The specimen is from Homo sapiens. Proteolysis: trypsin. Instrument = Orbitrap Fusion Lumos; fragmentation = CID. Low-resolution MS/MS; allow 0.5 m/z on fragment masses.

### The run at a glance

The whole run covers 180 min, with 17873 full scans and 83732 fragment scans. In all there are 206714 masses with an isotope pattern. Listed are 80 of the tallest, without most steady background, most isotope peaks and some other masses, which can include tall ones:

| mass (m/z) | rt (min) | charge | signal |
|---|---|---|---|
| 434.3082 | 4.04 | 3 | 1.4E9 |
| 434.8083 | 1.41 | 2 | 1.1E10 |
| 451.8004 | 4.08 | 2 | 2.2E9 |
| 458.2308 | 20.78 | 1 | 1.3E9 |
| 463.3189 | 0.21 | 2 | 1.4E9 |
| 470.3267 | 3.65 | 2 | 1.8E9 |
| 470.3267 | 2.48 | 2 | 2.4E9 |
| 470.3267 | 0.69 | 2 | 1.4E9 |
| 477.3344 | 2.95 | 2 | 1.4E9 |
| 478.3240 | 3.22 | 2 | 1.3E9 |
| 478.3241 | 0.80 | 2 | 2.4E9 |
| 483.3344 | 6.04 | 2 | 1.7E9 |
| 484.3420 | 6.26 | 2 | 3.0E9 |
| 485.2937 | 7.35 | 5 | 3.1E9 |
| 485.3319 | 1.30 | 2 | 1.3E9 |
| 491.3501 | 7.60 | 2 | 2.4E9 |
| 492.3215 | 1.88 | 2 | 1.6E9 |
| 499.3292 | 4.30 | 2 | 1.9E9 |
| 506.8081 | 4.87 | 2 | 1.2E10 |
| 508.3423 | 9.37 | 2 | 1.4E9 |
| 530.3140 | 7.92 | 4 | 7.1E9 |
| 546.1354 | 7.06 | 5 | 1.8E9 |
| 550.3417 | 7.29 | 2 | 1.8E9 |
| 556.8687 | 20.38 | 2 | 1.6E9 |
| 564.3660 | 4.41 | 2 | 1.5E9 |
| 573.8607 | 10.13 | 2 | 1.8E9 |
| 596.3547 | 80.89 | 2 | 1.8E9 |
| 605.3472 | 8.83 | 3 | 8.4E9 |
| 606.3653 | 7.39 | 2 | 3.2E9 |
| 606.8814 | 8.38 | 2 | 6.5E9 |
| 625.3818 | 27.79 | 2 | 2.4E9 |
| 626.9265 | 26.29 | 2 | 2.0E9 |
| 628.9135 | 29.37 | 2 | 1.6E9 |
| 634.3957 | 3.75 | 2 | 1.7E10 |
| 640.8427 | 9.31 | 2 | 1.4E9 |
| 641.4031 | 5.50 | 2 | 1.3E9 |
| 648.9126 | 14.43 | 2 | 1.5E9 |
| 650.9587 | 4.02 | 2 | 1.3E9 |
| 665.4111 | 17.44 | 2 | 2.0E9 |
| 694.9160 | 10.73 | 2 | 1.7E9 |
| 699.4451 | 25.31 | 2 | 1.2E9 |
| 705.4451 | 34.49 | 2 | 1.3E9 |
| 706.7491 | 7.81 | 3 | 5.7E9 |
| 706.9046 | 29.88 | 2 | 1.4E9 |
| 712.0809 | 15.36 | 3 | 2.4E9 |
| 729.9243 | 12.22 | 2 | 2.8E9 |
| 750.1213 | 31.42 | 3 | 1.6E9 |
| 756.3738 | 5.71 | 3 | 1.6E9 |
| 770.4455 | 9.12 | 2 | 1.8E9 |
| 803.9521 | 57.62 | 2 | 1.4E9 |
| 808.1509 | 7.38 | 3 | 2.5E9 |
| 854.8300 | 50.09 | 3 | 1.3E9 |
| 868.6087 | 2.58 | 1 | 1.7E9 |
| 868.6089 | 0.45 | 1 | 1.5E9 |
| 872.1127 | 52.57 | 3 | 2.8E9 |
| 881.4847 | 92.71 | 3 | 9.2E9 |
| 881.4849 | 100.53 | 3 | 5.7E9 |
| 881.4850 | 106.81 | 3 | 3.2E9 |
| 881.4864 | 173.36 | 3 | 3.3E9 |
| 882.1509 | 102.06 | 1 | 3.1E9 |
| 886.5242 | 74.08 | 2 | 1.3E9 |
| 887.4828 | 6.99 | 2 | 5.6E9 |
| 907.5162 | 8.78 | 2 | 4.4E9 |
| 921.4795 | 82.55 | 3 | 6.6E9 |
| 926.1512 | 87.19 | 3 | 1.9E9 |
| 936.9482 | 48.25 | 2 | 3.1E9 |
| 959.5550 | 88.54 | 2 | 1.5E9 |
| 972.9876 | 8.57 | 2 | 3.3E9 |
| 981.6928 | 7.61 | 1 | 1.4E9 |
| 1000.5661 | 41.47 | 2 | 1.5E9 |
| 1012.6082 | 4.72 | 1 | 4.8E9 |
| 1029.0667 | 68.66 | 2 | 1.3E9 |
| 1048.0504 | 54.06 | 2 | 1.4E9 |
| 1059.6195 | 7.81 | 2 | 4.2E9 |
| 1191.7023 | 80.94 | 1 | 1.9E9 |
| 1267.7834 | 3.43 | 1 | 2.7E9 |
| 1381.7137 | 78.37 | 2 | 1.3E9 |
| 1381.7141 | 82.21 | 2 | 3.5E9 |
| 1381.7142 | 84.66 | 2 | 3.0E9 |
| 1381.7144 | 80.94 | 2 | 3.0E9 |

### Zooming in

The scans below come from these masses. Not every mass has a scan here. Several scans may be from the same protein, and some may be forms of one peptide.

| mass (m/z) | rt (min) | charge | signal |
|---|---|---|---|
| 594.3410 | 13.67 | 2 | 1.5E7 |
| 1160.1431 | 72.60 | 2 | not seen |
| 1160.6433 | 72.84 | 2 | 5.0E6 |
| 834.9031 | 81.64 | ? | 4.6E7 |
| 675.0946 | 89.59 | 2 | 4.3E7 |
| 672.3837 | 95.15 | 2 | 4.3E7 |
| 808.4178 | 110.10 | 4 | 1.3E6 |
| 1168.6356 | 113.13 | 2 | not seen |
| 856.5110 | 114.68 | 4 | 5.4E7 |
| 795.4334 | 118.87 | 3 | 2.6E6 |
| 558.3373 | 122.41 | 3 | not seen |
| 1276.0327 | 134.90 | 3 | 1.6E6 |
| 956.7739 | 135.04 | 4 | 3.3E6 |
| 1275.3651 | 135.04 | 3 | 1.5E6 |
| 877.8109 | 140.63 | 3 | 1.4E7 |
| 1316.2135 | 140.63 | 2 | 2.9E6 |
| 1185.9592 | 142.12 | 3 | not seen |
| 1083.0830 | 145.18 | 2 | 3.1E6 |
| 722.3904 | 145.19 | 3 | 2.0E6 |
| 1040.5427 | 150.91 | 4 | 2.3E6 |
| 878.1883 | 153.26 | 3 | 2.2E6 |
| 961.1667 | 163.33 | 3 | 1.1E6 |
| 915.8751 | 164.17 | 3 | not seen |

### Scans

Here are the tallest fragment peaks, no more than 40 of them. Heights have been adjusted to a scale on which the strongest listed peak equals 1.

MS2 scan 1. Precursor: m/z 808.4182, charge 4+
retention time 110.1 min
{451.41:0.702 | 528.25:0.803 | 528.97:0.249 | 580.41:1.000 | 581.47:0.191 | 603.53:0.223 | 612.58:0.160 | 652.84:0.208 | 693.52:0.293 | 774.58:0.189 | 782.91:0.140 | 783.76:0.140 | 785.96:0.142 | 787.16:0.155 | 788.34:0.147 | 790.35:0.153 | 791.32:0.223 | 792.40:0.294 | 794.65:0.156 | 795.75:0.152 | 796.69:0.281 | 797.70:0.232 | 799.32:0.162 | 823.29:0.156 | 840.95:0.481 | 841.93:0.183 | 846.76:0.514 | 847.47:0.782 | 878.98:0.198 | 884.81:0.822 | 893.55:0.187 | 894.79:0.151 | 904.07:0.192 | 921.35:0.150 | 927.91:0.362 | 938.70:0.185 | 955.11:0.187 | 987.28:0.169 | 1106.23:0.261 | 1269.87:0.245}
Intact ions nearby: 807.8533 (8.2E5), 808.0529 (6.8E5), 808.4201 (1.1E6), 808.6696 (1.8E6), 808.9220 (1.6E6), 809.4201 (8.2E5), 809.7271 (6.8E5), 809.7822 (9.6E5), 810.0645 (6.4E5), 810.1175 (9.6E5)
Assignments:
451.41  y(1)
580.41  y(2)
693.52  y(3)
955.11  y(13)^2
893.55  b(5)
782.91  b(11)^2
847.47  b(12)^2
904.07  b(13)^2
1106.23  b(16)^2
1269.87  b(19)^2
581.47  y(2) iso1
Candidate sequences:
  (+304.21)-AFQNQENSVNQEIEQFQQAIEK(+304.21), probability 0.60

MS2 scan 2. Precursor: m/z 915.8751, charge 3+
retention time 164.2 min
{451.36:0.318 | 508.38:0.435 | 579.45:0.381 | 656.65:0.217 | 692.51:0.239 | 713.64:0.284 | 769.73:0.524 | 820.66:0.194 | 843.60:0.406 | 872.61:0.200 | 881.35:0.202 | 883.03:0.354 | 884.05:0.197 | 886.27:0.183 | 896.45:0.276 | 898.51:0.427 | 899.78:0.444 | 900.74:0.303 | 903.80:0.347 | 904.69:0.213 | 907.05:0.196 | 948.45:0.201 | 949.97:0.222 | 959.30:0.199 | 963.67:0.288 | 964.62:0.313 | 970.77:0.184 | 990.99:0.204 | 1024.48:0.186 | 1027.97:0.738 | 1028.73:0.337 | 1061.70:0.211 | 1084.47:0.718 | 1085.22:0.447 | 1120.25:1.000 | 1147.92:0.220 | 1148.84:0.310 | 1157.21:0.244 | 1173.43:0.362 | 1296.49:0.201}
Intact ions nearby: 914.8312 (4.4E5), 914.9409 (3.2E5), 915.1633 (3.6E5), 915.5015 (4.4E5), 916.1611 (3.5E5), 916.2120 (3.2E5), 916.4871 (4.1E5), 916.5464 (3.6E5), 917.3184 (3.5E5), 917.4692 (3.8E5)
Assignments:
451.36  y(1)
508.38  y(2)
579.45  y(3)
692.51  y(4)
820.66  y(5)
948.45  y(6)
656.65  b(9)^2
769.73  b(11)^2
899.78  b(13)^2
963.67  b(14)^2
1027.97  b(15)^2
1084.47  b(16)^2
1061.70  y(7) or b(7)
Candidate sequences:
  (+304.21)-ALVQTEDHLLLFLQQLAGK(+304.21), probability 0.99

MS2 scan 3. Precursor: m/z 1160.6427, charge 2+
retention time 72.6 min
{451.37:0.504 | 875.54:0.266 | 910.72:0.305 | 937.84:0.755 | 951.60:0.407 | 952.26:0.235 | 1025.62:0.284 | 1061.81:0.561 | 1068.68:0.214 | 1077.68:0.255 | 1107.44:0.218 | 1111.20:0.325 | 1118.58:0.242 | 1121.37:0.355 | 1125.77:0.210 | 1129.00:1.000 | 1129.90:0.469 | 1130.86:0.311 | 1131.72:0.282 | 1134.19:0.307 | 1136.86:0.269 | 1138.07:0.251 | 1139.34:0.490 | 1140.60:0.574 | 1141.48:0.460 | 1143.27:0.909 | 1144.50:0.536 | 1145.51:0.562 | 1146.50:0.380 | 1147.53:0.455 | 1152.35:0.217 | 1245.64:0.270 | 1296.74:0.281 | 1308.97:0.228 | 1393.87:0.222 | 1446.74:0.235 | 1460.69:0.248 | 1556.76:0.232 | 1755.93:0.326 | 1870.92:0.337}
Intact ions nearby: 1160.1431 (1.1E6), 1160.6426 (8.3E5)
Assignments:
451.37  y(1)
875.54  y(5)
1118.58  y(7)
Candidate sequences:
  (+304.21)-SEFIRHQRSHTGEK(+304.21), probability 0.65
  (+304.21)-MEPPGGSLGPGRGTRDK(+304.21), probability 0.10

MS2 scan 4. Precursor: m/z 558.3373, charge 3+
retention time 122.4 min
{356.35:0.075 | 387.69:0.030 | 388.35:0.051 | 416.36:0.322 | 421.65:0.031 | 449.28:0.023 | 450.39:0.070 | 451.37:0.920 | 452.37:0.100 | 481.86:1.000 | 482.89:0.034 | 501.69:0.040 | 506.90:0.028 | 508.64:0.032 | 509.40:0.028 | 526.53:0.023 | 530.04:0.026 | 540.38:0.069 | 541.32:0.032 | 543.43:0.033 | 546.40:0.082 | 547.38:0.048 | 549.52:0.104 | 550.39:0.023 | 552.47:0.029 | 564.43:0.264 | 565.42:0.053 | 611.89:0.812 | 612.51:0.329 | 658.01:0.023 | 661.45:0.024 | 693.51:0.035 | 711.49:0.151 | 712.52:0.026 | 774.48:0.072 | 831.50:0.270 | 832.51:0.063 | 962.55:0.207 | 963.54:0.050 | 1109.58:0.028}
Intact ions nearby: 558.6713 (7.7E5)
Assignments:
451.37  y(1)
564.43  y(2)
711.49  y(3)
356.35  y(3)^2
450.39  y(5)^2
506.90  y(6)^2
661.45  b(4)
774.48  b(5)
387.69  b(5)^2
831.50  b(6)
416.36  b(6)^2
962.55  b(7)
481.86  b(7)^2
1109.58  b(8)
611.89  b(9)^2
693.51  y(3)-18
546.40  y(2)-18 or b(8)-18^2
452.37  y(1) iso1
565.42  y(2) iso1
712.52  y(3) iso1
832.51  b(6) iso1
963.54  b(7) iso1
Candidate sequences:
  (+304.21)-ADGLLGMFLK(+304.21), probability 0.99

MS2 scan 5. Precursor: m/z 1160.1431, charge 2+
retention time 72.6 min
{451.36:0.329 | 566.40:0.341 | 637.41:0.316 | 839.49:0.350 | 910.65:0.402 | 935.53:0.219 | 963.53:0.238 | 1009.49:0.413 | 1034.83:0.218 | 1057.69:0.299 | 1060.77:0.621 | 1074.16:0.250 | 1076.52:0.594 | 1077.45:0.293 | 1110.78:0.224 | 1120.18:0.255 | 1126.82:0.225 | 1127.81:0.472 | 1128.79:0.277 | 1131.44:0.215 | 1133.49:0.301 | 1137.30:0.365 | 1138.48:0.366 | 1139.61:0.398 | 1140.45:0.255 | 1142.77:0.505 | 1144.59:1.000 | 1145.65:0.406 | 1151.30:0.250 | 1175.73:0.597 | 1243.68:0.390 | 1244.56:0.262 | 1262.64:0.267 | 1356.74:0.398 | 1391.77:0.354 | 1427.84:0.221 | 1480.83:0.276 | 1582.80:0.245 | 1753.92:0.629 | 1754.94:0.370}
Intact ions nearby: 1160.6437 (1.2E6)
Assignments:
451.36  y(1)
637.41  y(3)
839.49  y(5)
910.65  y(6)
1057.69  y(7)
1144.59  y(8)
1243.68  y(9)
1356.74  y(10)
1427.84  y(11)
1753.92  y(14)
566.40  b(2)
963.53  b(6)
1076.52  b(7)
1175.73  b(8)
1262.64  b(9)
1480.83  b(11)
1391.77  b(10)-18
935.53  a(6)
1151.30  precursor-18^2
1077.45  b(7) iso1
1145.65  y(8) iso1
1244.56  y(9) iso1
1754.94  y(14) iso1
Candidate sequences:
  (+304.21)-NFPQTALVSFATTGEK(+304.21), probability 0.99

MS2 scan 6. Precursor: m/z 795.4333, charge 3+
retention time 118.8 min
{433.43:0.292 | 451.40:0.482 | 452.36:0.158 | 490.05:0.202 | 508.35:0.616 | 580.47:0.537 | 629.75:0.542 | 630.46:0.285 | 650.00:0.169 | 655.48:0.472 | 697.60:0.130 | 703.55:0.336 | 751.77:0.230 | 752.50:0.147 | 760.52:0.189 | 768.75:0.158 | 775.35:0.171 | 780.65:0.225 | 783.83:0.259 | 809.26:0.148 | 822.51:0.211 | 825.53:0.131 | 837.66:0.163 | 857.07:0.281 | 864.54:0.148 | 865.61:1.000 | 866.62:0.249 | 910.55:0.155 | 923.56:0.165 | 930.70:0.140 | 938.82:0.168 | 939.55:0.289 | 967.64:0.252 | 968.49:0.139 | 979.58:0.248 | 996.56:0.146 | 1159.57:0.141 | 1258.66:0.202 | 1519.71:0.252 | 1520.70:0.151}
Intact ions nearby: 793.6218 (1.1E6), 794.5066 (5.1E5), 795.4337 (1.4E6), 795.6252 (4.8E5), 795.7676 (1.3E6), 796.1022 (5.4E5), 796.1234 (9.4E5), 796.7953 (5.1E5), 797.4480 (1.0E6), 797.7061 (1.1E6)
Assignments:
451.40  y(1)
508.35  y(2)
655.48  y(3)
865.61  y(5)
979.58  y(6)
996.56  b(7)
1159.57  b(8)
580.47  b(8)^2
1258.66  b(9)
629.75  b(9)^2
703.55  b(10)^2
1519.71  b(11)
760.52  b(11)^2
809.26  b(12)^2
938.82  b(14)^2
923.56  y(14)-18^2
433.43  y(5)^2 or y(1)-18
751.77  y(10)^2 or b(11)-18^2
452.36  y(1) iso1
866.62  y(5) iso1
1520.70  b(11) iso1
Candidate sequences:
  (+304.21)-ESGMSSLYVFNPIFGK(+304.21), probability 0.99

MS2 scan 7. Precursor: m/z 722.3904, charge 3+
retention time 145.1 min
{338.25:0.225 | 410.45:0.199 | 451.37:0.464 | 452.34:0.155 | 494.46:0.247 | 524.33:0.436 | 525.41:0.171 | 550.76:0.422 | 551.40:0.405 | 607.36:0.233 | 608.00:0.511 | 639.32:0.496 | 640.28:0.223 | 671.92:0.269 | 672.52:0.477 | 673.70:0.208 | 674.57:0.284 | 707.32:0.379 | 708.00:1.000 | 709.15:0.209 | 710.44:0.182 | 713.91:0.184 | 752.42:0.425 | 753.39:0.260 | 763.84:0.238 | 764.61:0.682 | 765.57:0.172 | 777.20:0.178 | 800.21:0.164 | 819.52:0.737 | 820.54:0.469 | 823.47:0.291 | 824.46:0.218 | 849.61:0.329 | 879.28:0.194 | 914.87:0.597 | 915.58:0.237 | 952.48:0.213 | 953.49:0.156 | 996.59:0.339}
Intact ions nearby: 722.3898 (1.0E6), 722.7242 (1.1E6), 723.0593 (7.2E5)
Assignments:
338.25  y(2)
524.33  y(4)
639.32  y(5)
752.42  y(6)
823.47  y(7)
952.48  y(8)
819.52  b(5)
410.45  b(5)^2
494.46  b(7)^2
550.76  b(8)^2
607.36  b(9)^2
671.92  b(10)^2
707.32  b(11)^2
879.28  b(14)^2
914.87  b(15)^2
525.41  y(4) iso1
640.28  y(5) iso1
753.39  y(6) iso1
820.54  b(5) iso1
953.49  y(8) iso1
Candidate sequences:
  (+304.21)-FGPNVPALLEAIDDAYR, probability 0.99

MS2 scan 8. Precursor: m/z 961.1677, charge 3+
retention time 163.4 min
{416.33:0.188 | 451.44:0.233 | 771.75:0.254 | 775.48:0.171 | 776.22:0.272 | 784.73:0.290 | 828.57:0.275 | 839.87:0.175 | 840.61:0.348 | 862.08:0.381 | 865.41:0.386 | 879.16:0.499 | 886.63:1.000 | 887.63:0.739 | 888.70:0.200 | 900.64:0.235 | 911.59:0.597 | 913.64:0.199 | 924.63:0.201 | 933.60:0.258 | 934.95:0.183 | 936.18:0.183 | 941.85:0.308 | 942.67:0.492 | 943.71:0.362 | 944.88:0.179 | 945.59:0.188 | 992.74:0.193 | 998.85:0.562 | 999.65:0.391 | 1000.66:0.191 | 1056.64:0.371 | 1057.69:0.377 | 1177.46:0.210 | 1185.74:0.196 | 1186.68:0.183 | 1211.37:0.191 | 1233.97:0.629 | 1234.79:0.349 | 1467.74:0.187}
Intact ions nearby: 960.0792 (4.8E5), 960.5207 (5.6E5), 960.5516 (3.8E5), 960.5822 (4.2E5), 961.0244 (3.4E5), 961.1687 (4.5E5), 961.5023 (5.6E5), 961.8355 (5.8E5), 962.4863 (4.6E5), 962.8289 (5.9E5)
Assignments:
416.33  y(3)
886.63  y(7)
1056.64  y(9)
1185.74  y(10)
924.63  b(5)
784.73  b(11)^2
941.85  b(14)^2
998.85  b(15)^2
1177.46  b(18)^2
1233.97  b(19)^2
775.48  b(11)-18^2
913.64  b(13)^2 or y(16)-18^2
1186.68  y(10) iso1
Candidate sequences:
  (+304.21)-EITFENGEELTEEGLPFLILFH, probability 0.90

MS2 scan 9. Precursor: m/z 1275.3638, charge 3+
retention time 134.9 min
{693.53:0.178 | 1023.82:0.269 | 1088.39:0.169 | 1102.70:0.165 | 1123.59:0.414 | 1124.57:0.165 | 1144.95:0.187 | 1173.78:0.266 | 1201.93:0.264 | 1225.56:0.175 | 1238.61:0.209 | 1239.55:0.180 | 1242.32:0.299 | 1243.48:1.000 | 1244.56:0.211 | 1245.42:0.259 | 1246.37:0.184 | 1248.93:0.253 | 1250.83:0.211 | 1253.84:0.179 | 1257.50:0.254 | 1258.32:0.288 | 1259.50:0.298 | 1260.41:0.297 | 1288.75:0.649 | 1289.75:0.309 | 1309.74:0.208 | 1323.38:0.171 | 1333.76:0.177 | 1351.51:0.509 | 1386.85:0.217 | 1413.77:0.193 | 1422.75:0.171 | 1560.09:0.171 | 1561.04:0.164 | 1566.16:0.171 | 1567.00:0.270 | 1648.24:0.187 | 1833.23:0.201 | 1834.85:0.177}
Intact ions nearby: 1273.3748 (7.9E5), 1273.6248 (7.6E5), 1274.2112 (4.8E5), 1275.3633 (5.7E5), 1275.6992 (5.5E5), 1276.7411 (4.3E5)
Assignments:
693.53  y(3)
1123.59  y(7)
1238.61  y(8)
1309.74  y(9)
1422.75  y(10)
1102.70  b(7)
1173.78  b(8)
1288.75  b(9)
1023.82  b(13)^2
1088.39  b(14)^2
1144.95  b(15)^2
1201.93  b(16)^2
1258.32  b(17)^2
1351.51  b(19)^2
1124.57  y(7) iso1
1239.55  y(8) iso1
1289.75  b(9) iso1
Candidate sequences:
  (+304.21)-INQLSELADPLK(+304.21)DELNLADSEVDNQK(+304.21), probability 0.90

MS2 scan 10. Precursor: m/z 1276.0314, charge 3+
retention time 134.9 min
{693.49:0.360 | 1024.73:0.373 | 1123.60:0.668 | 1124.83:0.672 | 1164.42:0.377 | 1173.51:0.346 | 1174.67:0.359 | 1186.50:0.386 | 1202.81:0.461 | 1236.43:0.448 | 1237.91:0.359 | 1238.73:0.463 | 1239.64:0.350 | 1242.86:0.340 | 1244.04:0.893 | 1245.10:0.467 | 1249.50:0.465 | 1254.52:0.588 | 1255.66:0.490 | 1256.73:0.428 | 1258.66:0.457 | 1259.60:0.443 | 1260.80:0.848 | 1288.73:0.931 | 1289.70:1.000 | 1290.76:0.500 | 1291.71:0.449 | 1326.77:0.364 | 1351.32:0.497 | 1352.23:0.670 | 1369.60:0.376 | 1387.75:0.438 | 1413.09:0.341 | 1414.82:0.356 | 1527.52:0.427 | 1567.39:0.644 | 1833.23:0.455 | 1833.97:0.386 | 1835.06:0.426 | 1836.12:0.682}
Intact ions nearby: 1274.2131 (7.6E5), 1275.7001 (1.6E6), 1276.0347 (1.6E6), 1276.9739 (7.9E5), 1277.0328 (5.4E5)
Assignments:
693.49  y(3)
1123.60  y(7)
1238.73  y(8)
1173.51  b(8)
1288.73  b(9)
1258.66  b(17)^2
1351.32  b(19)^2
1239.64  y(8) iso1
Candidate sequences:
  (+304.21)-INQLSELADPLK(+304.21)DELNLADSEVDNQK(+304.21) as its M+2 isotope, probability 0.45
  (+304.21)-INQLSELADPLK(+304.21)DELN(+0.98)LADSEVDNQK(+304.21) as its M+1 isotope, probability 0.10

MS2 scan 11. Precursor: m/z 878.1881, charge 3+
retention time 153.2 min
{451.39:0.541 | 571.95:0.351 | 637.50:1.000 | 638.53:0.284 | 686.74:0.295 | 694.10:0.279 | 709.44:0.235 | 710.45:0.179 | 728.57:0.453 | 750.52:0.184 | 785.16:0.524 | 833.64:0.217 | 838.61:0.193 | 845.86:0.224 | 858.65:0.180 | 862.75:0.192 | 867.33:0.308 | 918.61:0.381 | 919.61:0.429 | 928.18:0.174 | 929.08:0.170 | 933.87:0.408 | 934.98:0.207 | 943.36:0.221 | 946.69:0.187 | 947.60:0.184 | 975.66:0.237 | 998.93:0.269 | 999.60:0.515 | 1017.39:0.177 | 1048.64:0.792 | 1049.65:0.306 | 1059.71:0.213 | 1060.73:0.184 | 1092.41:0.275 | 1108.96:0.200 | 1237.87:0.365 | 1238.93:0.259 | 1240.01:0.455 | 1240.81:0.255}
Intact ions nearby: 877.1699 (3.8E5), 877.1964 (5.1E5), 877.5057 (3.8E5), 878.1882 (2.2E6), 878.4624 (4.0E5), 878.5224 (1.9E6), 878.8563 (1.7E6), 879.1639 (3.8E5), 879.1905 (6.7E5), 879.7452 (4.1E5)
Assignments:
451.39  y(1)
637.50  y(2)
750.52  y(3)
833.64  b(5)
946.69  b(6)
1059.71  b(7)
686.74  b(10)^2
998.93  b(15)^2
638.53  y(2) iso1
Candidate sequences:
  (+304.21)-LSSQLILLQAWTSHLWK(+304.21), probability 0.90

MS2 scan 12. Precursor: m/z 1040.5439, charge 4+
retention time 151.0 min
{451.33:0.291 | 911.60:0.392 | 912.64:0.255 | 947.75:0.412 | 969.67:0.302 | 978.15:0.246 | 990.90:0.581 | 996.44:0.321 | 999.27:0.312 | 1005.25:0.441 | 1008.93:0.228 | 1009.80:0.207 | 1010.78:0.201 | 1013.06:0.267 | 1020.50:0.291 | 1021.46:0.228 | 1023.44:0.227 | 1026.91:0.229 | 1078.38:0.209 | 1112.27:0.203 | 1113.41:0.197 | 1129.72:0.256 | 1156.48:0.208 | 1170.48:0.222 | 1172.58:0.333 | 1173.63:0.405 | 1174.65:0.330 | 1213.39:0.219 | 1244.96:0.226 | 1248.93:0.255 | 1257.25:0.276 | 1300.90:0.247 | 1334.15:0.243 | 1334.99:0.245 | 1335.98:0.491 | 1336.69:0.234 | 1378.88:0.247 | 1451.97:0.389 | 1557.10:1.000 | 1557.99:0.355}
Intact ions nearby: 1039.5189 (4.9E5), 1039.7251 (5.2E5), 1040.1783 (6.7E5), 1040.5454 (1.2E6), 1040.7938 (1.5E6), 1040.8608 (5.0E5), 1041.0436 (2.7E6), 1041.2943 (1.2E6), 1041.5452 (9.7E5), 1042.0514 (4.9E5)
Assignments:
1173.63  y(10)
1112.27  y(16)^2
1213.39  y(18)^2
1248.93  y(19)^2
996.44  b(20)^3
1156.48  y(10)-17
1020.50  a(6)
911.60  b(5) or b(13)^2
1174.65  y(10) iso1
Candidate sequences:
  (+304.21)-FSQMLHPIFEEASDVIK(+304.21)EEFPNENQVVFAR, probability 0.60

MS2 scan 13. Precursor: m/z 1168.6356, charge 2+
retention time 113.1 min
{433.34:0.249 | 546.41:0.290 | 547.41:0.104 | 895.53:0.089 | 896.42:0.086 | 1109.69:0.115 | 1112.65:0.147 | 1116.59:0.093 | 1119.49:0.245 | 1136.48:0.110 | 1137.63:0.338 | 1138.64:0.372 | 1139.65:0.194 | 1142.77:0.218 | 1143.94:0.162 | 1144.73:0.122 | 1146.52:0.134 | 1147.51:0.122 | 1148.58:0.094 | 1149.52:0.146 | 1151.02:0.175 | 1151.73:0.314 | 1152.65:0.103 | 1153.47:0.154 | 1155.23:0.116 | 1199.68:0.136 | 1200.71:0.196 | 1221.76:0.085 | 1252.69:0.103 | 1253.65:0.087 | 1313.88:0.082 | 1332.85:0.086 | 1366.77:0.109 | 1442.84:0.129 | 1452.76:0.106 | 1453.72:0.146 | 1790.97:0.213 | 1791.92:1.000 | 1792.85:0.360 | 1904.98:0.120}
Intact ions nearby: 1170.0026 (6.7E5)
Assignments:
895.53  y(8)
1137.63  y(10)
1252.69  y(11)
1452.76  y(13)
1790.97  y(16)
433.34  b(1)
546.41  b(2)
1199.68  b(8)
1253.65  y(11) iso1
Candidate sequences:
  (+304.21)-QIPLQSLDLEFGSGFQPR, probability 0.90

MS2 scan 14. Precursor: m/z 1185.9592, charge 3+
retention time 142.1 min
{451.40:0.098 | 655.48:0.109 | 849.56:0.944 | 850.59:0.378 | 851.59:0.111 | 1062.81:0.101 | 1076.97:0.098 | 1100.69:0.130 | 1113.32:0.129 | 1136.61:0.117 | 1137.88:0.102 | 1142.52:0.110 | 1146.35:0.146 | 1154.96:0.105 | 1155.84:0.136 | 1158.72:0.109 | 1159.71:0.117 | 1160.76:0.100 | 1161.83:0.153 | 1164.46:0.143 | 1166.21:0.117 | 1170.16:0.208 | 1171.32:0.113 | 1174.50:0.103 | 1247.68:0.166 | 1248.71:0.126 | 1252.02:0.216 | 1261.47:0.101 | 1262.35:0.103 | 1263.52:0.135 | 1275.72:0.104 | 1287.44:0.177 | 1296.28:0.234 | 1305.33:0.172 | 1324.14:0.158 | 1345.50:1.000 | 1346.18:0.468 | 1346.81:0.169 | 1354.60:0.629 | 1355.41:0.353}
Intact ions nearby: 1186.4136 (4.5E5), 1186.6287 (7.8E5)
Assignments:
451.40  y(1)
655.48  y(3)
849.56  y(5)
1136.61  y(8)
1154.96  y(20)^2
1100.69  b(7)
1247.68  b(8)
1261.47  b(21)^2
1354.60  b(23)^2
1345.50  b(23)-18^2
1146.35  b(19)^2 or y(20)-18^2
850.59  y(5) iso1
1248.71  b(8) iso1
Candidate sequences:
  (+304.21)-HGDLLFLFPSSLAGPSSEMETSVPPGFK(+304.21), probability 0.90

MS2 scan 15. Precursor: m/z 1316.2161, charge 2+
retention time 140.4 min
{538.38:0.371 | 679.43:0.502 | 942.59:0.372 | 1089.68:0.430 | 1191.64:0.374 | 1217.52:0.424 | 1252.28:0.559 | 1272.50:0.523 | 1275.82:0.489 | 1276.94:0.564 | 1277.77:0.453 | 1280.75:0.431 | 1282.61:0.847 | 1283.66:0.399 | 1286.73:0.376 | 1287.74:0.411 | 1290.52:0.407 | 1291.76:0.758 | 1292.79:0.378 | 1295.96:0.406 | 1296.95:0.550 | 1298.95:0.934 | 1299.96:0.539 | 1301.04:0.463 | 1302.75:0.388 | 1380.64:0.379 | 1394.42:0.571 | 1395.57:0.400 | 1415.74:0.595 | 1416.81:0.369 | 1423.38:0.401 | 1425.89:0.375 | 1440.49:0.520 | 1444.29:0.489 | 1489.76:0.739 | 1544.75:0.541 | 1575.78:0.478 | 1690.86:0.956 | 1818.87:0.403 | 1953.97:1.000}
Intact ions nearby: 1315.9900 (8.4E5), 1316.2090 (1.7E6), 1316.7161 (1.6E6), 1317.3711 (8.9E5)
Assignments:
538.38  y(2)
942.59  y(5)
679.43  b(4)
1217.52  b(9)
Candidate sequences:
  (+304.21)-VFGAPNVVEDEIDQYLSK(+304.21), probability 0.90

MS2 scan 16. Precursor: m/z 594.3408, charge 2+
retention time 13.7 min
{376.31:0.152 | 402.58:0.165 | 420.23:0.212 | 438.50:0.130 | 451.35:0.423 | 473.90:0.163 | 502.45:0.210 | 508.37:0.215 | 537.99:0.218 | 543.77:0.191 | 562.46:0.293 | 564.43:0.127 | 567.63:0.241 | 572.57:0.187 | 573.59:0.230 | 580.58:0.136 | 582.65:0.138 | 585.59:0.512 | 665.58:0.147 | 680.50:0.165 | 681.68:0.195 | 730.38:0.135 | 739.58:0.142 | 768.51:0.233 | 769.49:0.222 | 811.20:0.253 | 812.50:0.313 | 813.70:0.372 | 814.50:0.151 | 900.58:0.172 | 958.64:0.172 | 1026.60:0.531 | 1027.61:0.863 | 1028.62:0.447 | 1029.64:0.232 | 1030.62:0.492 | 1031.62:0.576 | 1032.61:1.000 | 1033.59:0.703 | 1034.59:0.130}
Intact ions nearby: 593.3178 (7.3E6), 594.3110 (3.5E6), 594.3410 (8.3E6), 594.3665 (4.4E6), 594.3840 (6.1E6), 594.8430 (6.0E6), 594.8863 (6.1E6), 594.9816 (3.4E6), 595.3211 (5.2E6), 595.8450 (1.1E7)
Assignments:
768.51  y(6)
420.23  b(1)
730.38  b(3)
585.59  precursor-18^2
Candidate sequences:
  (+304.21)-DFYLLGR, probability 0.85

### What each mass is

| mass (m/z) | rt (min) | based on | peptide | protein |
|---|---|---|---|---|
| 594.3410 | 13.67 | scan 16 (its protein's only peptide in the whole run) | (+304.21)-DFYLLGR | TUBGCP4 (rests on one peptide) |
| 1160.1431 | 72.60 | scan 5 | (+304.21)-NFPQTALVSFATTGEK(+304.21) | EMC1 |
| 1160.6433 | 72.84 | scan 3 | (+304.21)-SEFIRHQRSHTGEK(+304.21) (uncertain) | - |
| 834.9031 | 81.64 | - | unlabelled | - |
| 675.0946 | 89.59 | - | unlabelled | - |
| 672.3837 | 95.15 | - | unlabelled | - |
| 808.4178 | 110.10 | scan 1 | (+304.21)-AFQNQENSVNQEIEQFQQAIEK(+304.21) (uncertain) | SMC6, if the peptide is right |
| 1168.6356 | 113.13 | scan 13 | (+304.21)-QIPLQSLDLEFGSGFQPR | EMC1 |
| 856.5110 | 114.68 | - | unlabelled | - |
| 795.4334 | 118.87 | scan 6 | (+304.21)-ESGMSSLYVFNPIFGK(+304.21) | EMC1 |
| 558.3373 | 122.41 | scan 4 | (+304.21)-ADGLLGMFLK(+304.21) | EMC1 |
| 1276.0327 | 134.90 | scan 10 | (+304.21)-INQLSELADPLK(+304.21)DELNLADSEVDNQK(+304.21) as its M+2 isotope (only a guess) | SMC6, if the peptide is right |
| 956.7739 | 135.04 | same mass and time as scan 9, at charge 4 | (+304.21)-INQLSELADPLK(+304.21)DELNLADSEVDNQK(+304.21) | SMC6 |
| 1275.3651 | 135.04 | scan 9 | (+304.21)-INQLSELADPLK(+304.21)DELNLADSEVDNQK(+304.21) | SMC6 |
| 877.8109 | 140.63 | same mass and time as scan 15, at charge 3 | (+304.21)-VFGAPNVVEDEIDQYLSK(+304.21) | NPLOC4 |
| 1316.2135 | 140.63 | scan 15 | (+304.21)-VFGAPNVVEDEIDQYLSK(+304.21) | NPLOC4 |
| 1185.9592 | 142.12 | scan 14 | (+304.21)-HGDLLFLFPSSLAGPSSEMETSVPPGFK(+304.21) | NPLOC4 |
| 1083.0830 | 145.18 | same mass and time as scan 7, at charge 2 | (+304.21)-FGPNVPALLEAIDDAYR | SMC6 |
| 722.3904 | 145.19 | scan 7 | (+304.21)-FGPNVPALLEAIDDAYR | SMC6 |
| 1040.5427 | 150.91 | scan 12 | (+304.21)-FSQMLHPIFEEASDVIK(+304.21)EEFPNENQVVFAR (uncertain) | ERP44, if the peptide is right |
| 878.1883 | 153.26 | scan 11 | (+304.21)-LSSQLILLQAWTSHLWK(+304.21) | EMC1 |
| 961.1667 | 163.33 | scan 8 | (+304.21)-EITFENGEELTEEGLPFLILFH | ERP44 |
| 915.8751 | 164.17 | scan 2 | (+304.21)-ALVQTEDHLLLFLQQLAGK(+304.21) | EMC1 |

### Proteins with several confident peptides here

- Scans 2, 4, 5, 6, 11 and 13: 6 peptides of ER membrane protein complex subunit 1 (EMC1, Q8N766). These scans cover residues 258-275, 315-330, 421-439, 477-486, 488-504 and 595-610 of its 993 residues.
- Scans 7 and 9: 2 peptides of Structural maintenance of chromosomes protein 6 (SMC6, Q96SB8). These scans cover residues 480-496 and 787-812 of its 1091 residues. Scans 1 and 10 may belong here too.
- Scans 14 and 15: 2 peptides of Nuclear protein localization protein 4 homolog (NPLOC4, Q8TAT6). These scans cover residues 71-116 of its 608 residues.